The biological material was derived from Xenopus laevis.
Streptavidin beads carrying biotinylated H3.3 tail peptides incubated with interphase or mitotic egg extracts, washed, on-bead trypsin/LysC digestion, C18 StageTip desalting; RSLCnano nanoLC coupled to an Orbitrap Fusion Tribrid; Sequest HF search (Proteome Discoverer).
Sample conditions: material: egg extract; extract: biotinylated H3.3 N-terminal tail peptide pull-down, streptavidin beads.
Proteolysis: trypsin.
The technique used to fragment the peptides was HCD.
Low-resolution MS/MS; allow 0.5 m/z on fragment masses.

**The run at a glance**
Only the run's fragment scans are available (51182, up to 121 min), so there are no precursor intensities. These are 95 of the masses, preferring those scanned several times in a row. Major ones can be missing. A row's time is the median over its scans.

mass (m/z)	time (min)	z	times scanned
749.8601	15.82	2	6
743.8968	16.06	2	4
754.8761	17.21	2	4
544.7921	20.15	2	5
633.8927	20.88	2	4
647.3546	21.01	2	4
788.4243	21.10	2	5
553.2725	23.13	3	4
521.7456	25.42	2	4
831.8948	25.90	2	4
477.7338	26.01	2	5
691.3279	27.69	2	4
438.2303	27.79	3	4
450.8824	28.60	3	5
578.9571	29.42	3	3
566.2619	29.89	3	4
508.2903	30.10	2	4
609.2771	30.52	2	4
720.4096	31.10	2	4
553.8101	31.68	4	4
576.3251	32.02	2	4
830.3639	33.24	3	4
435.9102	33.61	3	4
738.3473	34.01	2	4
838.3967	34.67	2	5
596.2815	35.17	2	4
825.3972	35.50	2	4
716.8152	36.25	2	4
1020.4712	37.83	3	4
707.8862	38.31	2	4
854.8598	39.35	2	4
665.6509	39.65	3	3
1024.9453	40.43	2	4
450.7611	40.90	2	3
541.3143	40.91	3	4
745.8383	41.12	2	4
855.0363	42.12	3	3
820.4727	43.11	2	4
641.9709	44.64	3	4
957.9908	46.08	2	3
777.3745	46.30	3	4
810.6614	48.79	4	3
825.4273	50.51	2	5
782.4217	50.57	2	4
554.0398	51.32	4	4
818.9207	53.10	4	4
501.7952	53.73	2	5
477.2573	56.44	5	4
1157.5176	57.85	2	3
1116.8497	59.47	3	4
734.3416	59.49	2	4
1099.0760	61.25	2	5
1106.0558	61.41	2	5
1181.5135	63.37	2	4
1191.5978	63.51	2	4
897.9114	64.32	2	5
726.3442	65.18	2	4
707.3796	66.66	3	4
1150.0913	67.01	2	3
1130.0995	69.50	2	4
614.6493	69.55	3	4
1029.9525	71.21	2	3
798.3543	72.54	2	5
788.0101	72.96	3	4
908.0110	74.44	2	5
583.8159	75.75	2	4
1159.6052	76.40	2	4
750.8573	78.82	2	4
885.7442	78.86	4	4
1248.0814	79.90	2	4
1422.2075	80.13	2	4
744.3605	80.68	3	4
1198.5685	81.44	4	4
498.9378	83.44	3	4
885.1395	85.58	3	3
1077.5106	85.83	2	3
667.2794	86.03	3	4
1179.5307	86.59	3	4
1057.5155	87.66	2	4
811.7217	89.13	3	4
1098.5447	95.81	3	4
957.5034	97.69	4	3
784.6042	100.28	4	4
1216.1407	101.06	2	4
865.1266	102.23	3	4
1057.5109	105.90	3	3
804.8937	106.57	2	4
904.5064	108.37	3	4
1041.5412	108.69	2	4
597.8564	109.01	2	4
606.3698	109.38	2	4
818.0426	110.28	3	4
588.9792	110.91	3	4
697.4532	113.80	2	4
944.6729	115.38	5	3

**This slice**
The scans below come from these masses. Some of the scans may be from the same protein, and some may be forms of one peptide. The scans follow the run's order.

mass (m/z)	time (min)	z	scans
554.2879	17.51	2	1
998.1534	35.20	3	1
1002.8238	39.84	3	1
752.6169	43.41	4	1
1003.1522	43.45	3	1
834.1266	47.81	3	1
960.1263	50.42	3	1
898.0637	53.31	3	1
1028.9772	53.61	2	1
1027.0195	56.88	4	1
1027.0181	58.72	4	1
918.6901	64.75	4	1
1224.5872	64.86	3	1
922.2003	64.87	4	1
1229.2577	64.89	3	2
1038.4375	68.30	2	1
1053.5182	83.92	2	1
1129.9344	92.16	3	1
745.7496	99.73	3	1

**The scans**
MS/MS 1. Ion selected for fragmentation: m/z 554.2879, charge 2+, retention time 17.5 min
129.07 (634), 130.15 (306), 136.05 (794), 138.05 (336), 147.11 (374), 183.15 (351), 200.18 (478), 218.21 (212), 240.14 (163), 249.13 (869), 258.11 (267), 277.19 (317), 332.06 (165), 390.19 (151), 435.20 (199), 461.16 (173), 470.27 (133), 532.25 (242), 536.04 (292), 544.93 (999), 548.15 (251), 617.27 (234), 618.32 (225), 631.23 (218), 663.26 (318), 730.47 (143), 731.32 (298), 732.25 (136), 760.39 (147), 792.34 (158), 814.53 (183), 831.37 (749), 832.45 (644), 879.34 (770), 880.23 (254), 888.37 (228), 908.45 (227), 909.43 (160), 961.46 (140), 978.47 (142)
Plausible peptides:
* YLAEVAAGDAK 99%
Peak labels: y1-H2O 129.07 | y1 147.11 | y2-H2O 200.18 | y2 218.21 | a2 249.13 | b2 277.19 | y4 390.19 | y5 461.16 | y6 532.25 | prec-H2O++ 544.93 | y7 631.23 | y8 760.39 | y9 831.37 | b10 961.46

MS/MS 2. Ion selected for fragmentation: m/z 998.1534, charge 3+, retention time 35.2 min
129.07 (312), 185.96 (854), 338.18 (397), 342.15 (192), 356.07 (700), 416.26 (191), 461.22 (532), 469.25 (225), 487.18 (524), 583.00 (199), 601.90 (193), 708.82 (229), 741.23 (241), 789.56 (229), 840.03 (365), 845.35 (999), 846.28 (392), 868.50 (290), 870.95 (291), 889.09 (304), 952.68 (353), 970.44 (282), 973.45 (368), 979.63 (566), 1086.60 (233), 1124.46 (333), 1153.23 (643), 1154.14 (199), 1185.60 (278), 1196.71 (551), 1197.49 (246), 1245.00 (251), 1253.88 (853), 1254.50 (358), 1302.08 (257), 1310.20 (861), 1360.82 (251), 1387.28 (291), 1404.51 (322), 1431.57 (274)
Plausible peptides:
* NASTINSGSQQQAQSMSSVIKPGDDWKK 99%
Peak labels: y1-H2O 129.07 | b2 185.96 | b4-H2O 356.07 | y3 461.22 | b5-H2O 469.25 | b5 487.18 | b14++ 708.82 | y14++ 789.56 | y7 845.35 | y7 13C 846.28 | y16++ 889.09 | y17++ 952.68 | y8 973.45 | y9 1086.60 | y20++ 1124.46 | y21++ 1153.23 | y10 1185.60 | y22++ 1196.71 | y23-NH3++ or y23-H2O++ 1245.00 | y23++ 1253.88 | y24++ 1310.20 | y25++ 1360.82 | y26++ 1404.51

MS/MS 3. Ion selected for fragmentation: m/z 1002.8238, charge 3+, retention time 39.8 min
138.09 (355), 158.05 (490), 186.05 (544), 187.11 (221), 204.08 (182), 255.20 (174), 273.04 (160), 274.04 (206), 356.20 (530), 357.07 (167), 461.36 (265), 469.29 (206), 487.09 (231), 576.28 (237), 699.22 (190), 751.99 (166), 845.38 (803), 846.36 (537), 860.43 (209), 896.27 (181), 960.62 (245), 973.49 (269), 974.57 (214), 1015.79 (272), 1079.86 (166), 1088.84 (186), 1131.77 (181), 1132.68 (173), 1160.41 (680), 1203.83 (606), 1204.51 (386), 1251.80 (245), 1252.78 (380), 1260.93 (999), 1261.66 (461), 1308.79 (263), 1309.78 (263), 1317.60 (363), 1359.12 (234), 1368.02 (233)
Plausible peptides:
* NASTINSGSQQQAQSMSSIIKPGDDWKK 99%
Peak labels: y2++ 138.09 | a2 158.05 | b2 186.05 | b3 273.04 | b4-H2O 356.20 | y3 461.36 | b5-H2O 469.29 | b5 or y8++ 487.09 | y4 576.28 | b14-H2O++ 699.22 | b15++ 751.99 | y7 845.38 | y7 13C 846.36 | y15++ 860.43 | y16++ 896.27 | y8 973.49 | y8 13C 974.57 | y20++ 1131.77 | y21++ 1160.41 | y22++ 1203.83 | y23-H2O++ 1251.80 | y23++ 1260.93 | y24++ 1317.60 | y25-NH3++ or y25-H2O++ 1359.12 | y25++ 1368.02

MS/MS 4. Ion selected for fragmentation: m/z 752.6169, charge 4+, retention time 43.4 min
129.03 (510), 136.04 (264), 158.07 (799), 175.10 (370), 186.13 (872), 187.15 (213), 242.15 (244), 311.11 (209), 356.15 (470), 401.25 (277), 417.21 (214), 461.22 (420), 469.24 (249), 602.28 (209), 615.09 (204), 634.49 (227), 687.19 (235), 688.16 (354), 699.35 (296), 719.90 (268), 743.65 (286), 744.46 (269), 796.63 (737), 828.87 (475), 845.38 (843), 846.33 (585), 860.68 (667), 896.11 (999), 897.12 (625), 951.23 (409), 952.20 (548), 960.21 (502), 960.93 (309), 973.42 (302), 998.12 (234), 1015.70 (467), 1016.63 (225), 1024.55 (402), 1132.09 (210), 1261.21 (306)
Plausible peptides:
* NASTIN(deam)SGSQQQAQSMSSIIKPGDDWKK 35%
* NASTINSGSQQ(deam)QAQSMSSIIKPGDDWKK 20%
* NASTINSGSQQQ(deam)AQSMSSIIKPGDDWKK 15%
* NASTINSGSQ(deam)QQAQSMSSIIKPGDDWKK 10%
The peaks do not settle the modification site.
Peak labels (top candidate): y1-H2O 129.03 | a2 158.07 | b2 186.13 | b4-H2O 356.15 | b9++ 417.21 | y3 461.22 | b5-H2O 469.24 | b6 602.28 | y12++ 687.19 | y14++ 796.63 | y7 845.38 | y7 13C 846.33 | y15++ 860.68 | y16++ 896.11 | y17++ 960.21 | y8 973.42 | y23++ 1261.21

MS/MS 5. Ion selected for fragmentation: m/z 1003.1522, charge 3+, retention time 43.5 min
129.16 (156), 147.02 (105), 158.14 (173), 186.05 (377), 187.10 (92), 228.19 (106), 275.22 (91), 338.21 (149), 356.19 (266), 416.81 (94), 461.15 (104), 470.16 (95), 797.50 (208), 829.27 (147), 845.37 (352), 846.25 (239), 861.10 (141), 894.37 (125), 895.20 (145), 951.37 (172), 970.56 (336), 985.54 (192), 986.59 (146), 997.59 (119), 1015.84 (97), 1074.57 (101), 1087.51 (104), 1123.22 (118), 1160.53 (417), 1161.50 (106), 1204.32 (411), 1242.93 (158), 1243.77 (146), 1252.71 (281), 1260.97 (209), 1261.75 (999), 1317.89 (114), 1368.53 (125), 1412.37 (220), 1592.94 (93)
Plausible peptides:
* NASTINSGSQQQAQ(deam)SMSSIIKPGDDWKK 25%
* NASTINSGSQ(deam)QQAQSMSSIIKPGDDWKK 10%
* NASTINSGSQQ(deam)QAQSMSSIIKPGDDWKK 10%
* NASTINSGSQQQ(deam)AQSMSSIIKPGDDWKK 10%
The peaks do not settle the modification site.
Peak labels (top candidate): y1-H2O 129.16 | y1 147.02 | a2 158.14 | b2 186.05 | y2 275.22 | b4-H2O 356.19 | b9++ 416.81 | y3 461.15 | b5-NH3 470.16 | y7 845.37 | y7 13C 846.25 | y15++ 861.10 | prec-H2O+++ 997.59 | y20-H2O++ 1123.22 | y21++ 1160.53 | y22++ 1204.32 | y23++ 1260.97 | y24++ 1317.89 | y25++ 1368.53

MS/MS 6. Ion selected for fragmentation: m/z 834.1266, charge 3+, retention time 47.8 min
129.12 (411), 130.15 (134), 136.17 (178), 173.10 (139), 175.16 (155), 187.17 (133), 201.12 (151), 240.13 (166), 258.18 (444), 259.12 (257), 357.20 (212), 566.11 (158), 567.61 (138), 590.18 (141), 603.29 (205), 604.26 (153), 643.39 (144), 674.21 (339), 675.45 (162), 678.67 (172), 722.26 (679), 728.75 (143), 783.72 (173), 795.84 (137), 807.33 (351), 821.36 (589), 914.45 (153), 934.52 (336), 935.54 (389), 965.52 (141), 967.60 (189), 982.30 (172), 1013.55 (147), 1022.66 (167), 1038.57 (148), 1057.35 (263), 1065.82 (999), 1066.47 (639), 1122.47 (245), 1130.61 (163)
Plausible peptides:
* GVTIPYRPKPSSSPVIFAGGQVSR 90%
Peak labels: a2 129.12 | immonium Y 136.17 | y1 175.16 | b3-H2O 240.13 | b3 258.18 | y6 603.29 | y7 674.21 | y19+++ 678.67 | y8 821.36 | b17++ 914.45 | y9 934.52 | y18++ 935.54 | y20++ 1065.82 | y21++ 1122.47 | y11 1130.61

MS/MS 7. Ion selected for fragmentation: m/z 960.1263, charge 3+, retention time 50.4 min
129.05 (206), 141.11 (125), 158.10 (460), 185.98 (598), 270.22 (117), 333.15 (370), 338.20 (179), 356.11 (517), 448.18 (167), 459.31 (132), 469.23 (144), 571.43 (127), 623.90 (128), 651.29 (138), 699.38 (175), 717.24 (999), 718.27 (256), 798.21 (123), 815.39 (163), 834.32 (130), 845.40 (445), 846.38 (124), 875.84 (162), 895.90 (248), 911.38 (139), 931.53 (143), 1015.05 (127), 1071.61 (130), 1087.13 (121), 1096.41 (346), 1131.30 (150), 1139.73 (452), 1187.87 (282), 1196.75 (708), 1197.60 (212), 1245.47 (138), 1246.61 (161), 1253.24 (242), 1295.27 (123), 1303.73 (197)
Relative to scan 3, the neutral mass is about 128.09 Da lighter. The peaks in common include scan 3's b2. Moved by the same mass, divided by the ion's charge: that scan's y3 to 333.15 (y2 here), y4 to 448.18 (y3 here), y7 to 717.24 (y6 here), y8 to 845.40 (y7 here), y21++ to 1096.41 (y20++ here).
Plausible peptides:
* NASTINSGSQQQAQSMSSIIKPGDDWK 99%
Peak labels: y1-H2O 129.05 | a2 158.10 | b2 185.98 | y2 333.15 | b4-H2O 356.11 | y3 448.18 | b5-H2O 469.23 | b14-H2O++ or y6-H2O 699.38 | y6 717.24 | y6 13C 718.27 | y22+++ 798.21 | b9-NH3 815.39 | y7 845.40 | y7 13C 846.38 | y18-H2O++ 1015.05 | y9 1071.61 | y20-H2O++ 1087.13 | y20++ 1096.41 | y21++ 1139.73 | y22++ 1196.75 | y11 1245.47 | y23++ 1253.24 | y24++ 1303.73

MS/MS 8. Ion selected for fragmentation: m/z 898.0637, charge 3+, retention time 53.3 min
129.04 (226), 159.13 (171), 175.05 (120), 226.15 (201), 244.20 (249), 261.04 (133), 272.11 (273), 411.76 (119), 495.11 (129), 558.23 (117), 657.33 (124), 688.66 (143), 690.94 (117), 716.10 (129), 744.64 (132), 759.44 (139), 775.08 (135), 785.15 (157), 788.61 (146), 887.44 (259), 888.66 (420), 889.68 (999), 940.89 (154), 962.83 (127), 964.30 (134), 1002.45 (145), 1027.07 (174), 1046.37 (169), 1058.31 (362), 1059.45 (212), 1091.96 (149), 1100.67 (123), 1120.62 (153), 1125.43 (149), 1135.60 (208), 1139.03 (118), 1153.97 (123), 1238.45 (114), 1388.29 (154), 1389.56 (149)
Plausible peptides:
* SSSGWGEVGQNDVGSWGN(deam)GANSNTAPR 55%
* SSSGWGEVGQNDVGSWGNGANSNTAPR with an M+1 precursor 30%
Deamidation and a 13C precursor both add about 1 Da.
Peak labels (top candidate): immonium W 159.13 | b2 or y1 175.05 | y2 272.11 | y5 558.23 | y15++ 744.64 | y7 759.44 | y9 887.44 | y10 1002.45 | y11 1059.45 | b23++ 1125.43 | y14 1389.56

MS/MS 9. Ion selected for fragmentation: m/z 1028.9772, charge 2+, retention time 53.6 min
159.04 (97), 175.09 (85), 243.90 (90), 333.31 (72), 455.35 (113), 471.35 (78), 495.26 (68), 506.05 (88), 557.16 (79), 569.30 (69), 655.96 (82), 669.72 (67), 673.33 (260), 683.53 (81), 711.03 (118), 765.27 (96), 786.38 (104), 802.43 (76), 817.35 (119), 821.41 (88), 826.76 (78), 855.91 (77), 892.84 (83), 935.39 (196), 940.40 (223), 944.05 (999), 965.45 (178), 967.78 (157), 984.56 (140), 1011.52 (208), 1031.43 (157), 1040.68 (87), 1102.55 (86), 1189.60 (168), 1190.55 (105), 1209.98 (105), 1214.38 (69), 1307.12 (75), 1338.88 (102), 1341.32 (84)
Plausible peptides:
* AVPGWNNESAGATEPGWGTR 90%
Peak labels: immonium W 159.04 | y1 175.09 | y3 333.31 | y6 673.33 | y7 802.43 | y18++ 944.05 | y19-H2O++ 984.56 | y10 1031.43 | y11 1102.55 | y12 1189.60 | y12 13C 1190.55

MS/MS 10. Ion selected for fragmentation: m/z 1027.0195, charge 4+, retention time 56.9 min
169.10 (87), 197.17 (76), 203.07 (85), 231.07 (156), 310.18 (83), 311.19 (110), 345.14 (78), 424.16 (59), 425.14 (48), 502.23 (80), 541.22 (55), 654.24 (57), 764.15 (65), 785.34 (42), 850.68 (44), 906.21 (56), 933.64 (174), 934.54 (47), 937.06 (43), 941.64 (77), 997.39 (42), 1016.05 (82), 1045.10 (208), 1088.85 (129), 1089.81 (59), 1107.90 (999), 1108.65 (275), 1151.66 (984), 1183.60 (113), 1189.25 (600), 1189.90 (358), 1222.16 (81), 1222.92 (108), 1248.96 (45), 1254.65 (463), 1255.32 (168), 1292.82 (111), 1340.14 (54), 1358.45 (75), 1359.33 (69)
Plausible peptides:
* TENPVLMGMSSQN(deam)GQLRGPLKPNAGPGGGGTQTQQINQLK 45%
* TENPVLMGMSSQ(deam)NGQLRGPLKPNAGPGGGGTQTQQINQLK 5%
* TENPVLMGMSSQNGQ(deam)LRGPLKPNAGPGGGGTQTQQINQLK 5%
The peaks do not settle the modification site.
Peak labels (top candidate): a2 203.07 | b2 231.07 | b3 345.14 | b4-H2O 424.16 | y4 502.23 | b5 541.22 | b6 654.24 | y15++ 764.15 | b7 785.34 | y19++ 933.64 | y20++ 997.39 | y30+++ 1016.05 | y31+++ or y21-H2O++ 1045.10 | y32+++ 1088.85 | y33+++ 1107.90 | y34+++ 1151.66 | y10-H2O 1183.60 | y35+++ 1189.25 | y36+++ 1222.16 | y37+++ 1254.65

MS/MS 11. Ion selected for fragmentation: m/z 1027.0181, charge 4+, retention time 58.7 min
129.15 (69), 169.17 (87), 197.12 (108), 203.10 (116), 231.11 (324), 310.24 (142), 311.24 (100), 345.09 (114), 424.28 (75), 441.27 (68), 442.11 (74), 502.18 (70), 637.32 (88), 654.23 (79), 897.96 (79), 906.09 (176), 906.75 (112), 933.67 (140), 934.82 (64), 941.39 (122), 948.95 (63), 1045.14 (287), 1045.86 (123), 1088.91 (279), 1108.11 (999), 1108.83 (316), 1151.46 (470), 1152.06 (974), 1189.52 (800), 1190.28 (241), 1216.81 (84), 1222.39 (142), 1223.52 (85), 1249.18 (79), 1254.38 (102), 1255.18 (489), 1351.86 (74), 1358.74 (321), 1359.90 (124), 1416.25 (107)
Plausible peptides:
* TENPVLMGMSSQN(deam)GQLRGPLKPNAGPGGGGTQTQQINQLK 20%
* TENPVLMGMSSQNGQLRGPLKPN(deam)AGPGGGGTQTQQINQLK 15%
* TENPVLMGMSSQNGQ(deam)LRGPLKPNAGPGGGGTQTQQINQLK 10%
* TENPVLMGMSSQNGQLRGPLKPNAGPGGGGTQ(deam)TQQINQLK 10%
The peaks do not settle the modification site.
Peak labels (top candidate): y1-H2O 129.15 | a2 203.10 | b2 231.11 | b3 345.09 | b4-H2O 424.28 | b4 442.11 | y4 502.18 | b6-NH3 637.32 | b6 654.23 | y27+++ or b27-H2O+++ 906.09 | y19++ 933.67 | y32+++ 1088.91 | y34+++ 1151.46 | y36+++ 1222.39 | y37+++ 1254.38 | y28++ 1416.25

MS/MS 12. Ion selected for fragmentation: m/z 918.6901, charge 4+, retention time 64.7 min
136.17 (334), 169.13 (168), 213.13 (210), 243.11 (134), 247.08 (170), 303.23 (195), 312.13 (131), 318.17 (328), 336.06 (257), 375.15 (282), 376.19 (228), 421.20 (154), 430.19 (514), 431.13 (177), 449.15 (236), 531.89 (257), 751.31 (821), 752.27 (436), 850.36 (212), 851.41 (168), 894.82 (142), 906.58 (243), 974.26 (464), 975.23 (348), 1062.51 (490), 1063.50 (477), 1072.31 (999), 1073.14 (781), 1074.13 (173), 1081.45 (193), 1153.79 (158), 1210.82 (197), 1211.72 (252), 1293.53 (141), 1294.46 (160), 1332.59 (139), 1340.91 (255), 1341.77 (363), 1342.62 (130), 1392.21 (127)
Plausible peptides:
* YTALLNQSTPYNYPVPVRDDGNMPDVPSHPADK 90%
Peak labels: immonium Y 136.17 | b2-H2O 247.08 | b3-H2O 318.17 | b3 336.06 | a4 421.20 | y4 430.19 | b4 449.15 | y10++ 531.89 | y7 751.31 | y7 13C 752.27 | y8 850.36 | y18++ 974.26 | y10 1062.51 | y20++ 1072.31 | b29+++ 1081.45 | y21++ 1153.79 | y22++ 1210.82 | y24++ 1340.91

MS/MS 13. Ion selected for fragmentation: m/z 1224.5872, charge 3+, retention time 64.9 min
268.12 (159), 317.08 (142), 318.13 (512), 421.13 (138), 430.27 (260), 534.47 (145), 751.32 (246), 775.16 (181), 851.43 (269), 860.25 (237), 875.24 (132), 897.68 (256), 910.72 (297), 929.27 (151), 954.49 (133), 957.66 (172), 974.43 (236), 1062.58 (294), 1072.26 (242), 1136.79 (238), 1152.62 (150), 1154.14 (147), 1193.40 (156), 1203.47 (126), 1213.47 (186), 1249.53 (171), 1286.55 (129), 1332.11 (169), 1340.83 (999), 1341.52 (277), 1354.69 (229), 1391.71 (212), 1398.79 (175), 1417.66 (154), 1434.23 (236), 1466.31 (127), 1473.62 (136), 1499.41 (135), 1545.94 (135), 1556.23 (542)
Same neutral mass as scan 12, at another charge and at about the same time. Shared peaks include that scan's y4, y7, y10, y20++ and y24++.
Plausible peptides:
* YTALLNQSTPYNYPVPVRDDGNMPDVPSHPADK 90%
Peak labels: b3-H2O 318.13 | y4 430.27 | y7 751.32 | b9-H2O or y18++ 974.43 | y10 1062.58 | y20++ 1072.26 | y31+++ 1136.79 | y11 1193.40 | y24++ 1340.83

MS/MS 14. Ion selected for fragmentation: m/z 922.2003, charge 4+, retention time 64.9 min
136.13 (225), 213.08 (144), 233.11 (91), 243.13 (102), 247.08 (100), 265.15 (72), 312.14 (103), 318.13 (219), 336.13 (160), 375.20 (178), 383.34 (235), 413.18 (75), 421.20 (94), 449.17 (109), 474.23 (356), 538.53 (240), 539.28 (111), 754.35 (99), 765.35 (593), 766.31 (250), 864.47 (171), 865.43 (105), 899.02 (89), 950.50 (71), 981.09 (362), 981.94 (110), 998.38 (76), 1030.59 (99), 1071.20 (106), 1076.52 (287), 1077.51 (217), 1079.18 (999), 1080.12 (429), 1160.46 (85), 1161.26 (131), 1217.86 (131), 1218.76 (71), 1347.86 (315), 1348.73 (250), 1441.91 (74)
Plausible peptides:
* YTALLNQSTPYNYPVPVRDDGNMPDVPGHPTEK 90%
Peak labels: immonium Y 136.13 | b2-H2O 247.08 | b2 265.15 | b3-H2O 318.13 | b3 336.13 | y7++ 383.34 | a4 421.20 | b4 449.17 | y4 474.23 | y7 765.35 | y7 13C 766.31 | y8 864.47 | y8 13C 865.43 | y24+++ 899.02 | y18++ 981.09 | y19++ or b18-H2O++ 1030.59 | y10 1076.52 | y10 13C 1077.51 | y20++ 1079.18 | y21++ 1160.46 | y22++ 1217.86 | y24++ 1347.86 | y26++ 1441.91

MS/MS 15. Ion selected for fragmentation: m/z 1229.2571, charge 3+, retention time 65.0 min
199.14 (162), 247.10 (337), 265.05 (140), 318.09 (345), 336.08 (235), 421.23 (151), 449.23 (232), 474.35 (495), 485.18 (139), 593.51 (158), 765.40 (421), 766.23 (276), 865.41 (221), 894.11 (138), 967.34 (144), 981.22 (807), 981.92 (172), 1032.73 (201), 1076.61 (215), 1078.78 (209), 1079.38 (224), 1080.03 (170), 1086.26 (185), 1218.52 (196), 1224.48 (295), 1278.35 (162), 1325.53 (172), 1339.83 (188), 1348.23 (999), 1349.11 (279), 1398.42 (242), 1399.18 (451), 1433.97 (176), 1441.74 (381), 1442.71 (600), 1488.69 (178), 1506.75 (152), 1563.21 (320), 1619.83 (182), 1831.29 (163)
Same neutral mass as scan 14, in a different charge state and at about the same time. Recurring here: that scan's b3, b4, y4, y7, y10, y18++, y20++ and y26++.
Plausible peptides:
* YTALLNQSTPYNYPVPVRDDGNMPDVPGHPTEK 90%
Peak labels: b2-H2O 247.10 | b2 265.05 | b3-H2O 318.09 | b3 336.08 | a4 421.23 | b4 449.23 | y4 474.35 | y7 765.40 | y18++ 981.22 | y10 1076.61 | y20++ 1079.38 | y29+++ 1080.03 | y25++ 1398.42 | y26++ 1441.74 | y28++ 1563.21

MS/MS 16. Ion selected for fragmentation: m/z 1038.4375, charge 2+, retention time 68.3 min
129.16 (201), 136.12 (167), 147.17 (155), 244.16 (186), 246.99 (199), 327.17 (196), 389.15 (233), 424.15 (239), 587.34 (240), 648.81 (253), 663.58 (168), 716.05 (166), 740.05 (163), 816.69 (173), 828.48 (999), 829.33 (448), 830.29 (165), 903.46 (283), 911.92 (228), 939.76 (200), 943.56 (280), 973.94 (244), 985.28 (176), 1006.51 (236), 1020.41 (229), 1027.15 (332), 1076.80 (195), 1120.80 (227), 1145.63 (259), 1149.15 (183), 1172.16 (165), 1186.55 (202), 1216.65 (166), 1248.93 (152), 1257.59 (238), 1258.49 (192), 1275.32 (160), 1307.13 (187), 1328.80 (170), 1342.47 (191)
Plausible peptides:
* MDIDDGTAAWGDPGSYNYK 99%
Peak labels: y1-H2O 129.16 | immonium Y 136.12 | y1 147.17 | b2 246.99 | y3 424.15 | y4 587.34 | y7 828.48 | y7 13C 829.33 | y8 943.56 | y10 1186.55 | y11 1257.59 | y11 13C 1258.49 | y12 1328.80

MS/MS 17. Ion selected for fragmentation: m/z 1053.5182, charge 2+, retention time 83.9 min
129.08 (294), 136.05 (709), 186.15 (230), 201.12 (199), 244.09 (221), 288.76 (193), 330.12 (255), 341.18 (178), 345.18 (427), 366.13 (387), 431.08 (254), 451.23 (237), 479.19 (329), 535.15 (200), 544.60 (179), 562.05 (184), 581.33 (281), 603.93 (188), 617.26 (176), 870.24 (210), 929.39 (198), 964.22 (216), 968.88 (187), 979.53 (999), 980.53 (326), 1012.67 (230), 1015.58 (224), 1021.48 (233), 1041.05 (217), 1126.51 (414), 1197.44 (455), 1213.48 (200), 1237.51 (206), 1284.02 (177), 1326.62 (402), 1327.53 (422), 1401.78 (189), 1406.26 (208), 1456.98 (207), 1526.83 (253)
Plausible peptides:
* YSDLTSLEAFPSSSIYPTK 90%
Peak labels: y1-H2O 129.08 | y3 345.18 | b3 366.13 | a4 451.23 | b4 479.19 | y9 979.53 | y10 1126.51 | y11 1197.44 | y12 1326.62 | y14 1526.83

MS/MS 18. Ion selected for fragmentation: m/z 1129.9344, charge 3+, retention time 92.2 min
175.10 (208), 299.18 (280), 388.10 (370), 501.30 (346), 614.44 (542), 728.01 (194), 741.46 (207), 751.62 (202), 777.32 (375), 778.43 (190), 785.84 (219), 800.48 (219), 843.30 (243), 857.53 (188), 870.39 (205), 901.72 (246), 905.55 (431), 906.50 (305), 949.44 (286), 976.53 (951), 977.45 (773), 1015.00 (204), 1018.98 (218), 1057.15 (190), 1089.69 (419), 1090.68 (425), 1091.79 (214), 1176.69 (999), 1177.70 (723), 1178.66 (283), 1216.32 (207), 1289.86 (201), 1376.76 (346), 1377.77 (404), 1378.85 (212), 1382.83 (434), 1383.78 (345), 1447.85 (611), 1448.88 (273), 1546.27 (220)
Plausible peptides:
* IANPVEGSNDRQVTITGSTASISLAQYLINVR 90%
Peak labels: y1 175.10 | b3 299.18 | y3 388.10 | y4 501.30 | y5 614.44 | b14++ 741.46 | y6 777.32 | y6 13C 778.43 | y7 905.55 | y7 13C 906.50 | y8 976.53 | y9 1089.69 | y10 1176.69 | y10 13C 1177.70 | y11 1289.86 | y12 1376.76 | y26++ 1382.83 | y13 1447.85 | y13 13C 1448.88

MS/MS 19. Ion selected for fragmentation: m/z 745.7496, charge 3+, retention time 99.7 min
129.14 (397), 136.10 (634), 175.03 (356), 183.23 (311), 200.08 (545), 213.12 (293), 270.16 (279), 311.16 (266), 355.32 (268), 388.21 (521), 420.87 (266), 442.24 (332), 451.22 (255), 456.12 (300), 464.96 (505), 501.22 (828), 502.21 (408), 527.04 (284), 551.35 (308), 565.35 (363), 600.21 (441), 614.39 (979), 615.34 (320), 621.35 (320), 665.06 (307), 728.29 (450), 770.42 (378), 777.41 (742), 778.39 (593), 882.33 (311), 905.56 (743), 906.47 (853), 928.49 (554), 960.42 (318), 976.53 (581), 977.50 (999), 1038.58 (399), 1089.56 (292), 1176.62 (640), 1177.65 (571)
Compared with scan 18, this peptide measures about 1152.55 Da lighter. Recurring here: that scan's y3, y4, y5, y6, y7, y8, y9 and y10.
Plausible peptides:
* QVTITGSTASISLAQYLINVR 99%
Peak labels: immonium Y 136.10 | y1 175.03 | a2 200.08 | b3-H2O 311.16 | y3 388.21 | b4 442.24 | y4 501.22 | b6 600.21 | y5 614.39 | y5 13C 615.34 | b13-H2O++ 621.35 | y6 777.41 | y7 905.56 | y8 976.53 | y9 1089.56 | y10 1176.62 | y10 13C 1177.65

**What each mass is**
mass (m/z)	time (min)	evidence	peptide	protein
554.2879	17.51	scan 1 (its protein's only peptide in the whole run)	YLAEVAAGDAK	ywhaz.S (rests on one peptide)
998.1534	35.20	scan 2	NASTINSGSQQQAQSMSSVIKPGDDWKK	a variant or close relative of ddx6
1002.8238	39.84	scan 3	NASTINSGSQQQAQSMSSIIKPGDDWKK	ddx6
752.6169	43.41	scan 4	NASTIN(deam)SGSQQQAQSMSSIIKPGDDWKK (only a guess)	ddx6, if the peptide is right
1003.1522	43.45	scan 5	NASTINSGSQQQAQ(deam)SMSSIIKPGDDWKK (only a guess)	ddx6, if the peptide is right
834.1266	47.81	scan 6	GVTIPYRPKPSSSPVIFAGGQVSR	pcbp3.L
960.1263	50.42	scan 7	NASTINSGSQQQAQSMSSIIKPGDDWK	ddx6
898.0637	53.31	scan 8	SSSGWGEVGQNDVGSWGN(deam)GANSNTAPR (uncertain)	tnrc6b.L
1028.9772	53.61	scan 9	AVPGWNNESAGATEPGWGTR	tnrc6b.L
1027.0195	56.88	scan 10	TENPVLMGMSSQN(deam)GQLRGPLKPNAGPGGGGTQTQQINQLK (only a guess)	a variant or close relative of ddx6, if the peptide is right
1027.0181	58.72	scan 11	TENPVLMGMSSQN(deam)GQLRGPLKPNAGPGGGGTQTQQINQLK (only a guess)	a variant or close relative of ddx6, if the peptide is right
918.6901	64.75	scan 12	YTALLNQSTPYNYPVPVRDDGNMPDVPSHPADK	ndufa3.S
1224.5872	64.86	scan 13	YTALLNQSTPYNYPVPVRDDGNMPDVPSHPADK	ndufa3.S
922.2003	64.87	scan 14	YTALLNQSTPYNYPVPVRDDGNMPDVPGHPTEK	a variant or close relative of ndufa3.S
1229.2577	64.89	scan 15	YTALLNQSTPYNYPVPVRDDGNMPDVPGHPTEK	a variant or close relative of ndufa3.S
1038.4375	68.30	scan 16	MDIDDGTAAWGDPGSYNYK	tnrc6b.L
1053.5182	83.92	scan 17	YSDLTSLEAFPSSSIYPTK	mmcm3
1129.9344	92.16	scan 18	IANPVEGSNDRQVTITGSTASISLAQYLINVR	pcbp3.L
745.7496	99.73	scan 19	QVTITGSTASISLAQYLINVR	pcbp3.L

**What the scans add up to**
- Scans 2, 3 and 7: 3 peptides of ATP-dependent RNA helicase ddx6 (ddx6, P54824) or of its close relatives. Scans 4, 5, 10 and 11 may belong here too.
- Scans 6, 18 and 19: 3 peptides of K Homology domain-containing protein (pcbp3.L, A0A974DR24). These scans cover residues 173-196 and 311-342 of its 353 residues.
- Scans 8, 9 and 16: 3 peptides of Trinucleotide repeat-containing gene 6B protein isoform X1 (tnrc6b.L, A0A8J0V3F5). These scans cover residues 798-817, 856-882 and 972-990 of its 1922 residues.
- Scans 12, 13, 14 and 15: 2 peptides of NADH dehydrogenase [ubiquinone] 1 alpha subcomplex subunit 3 (ndufa3.S, A0A974CDT0) or of its close relatives.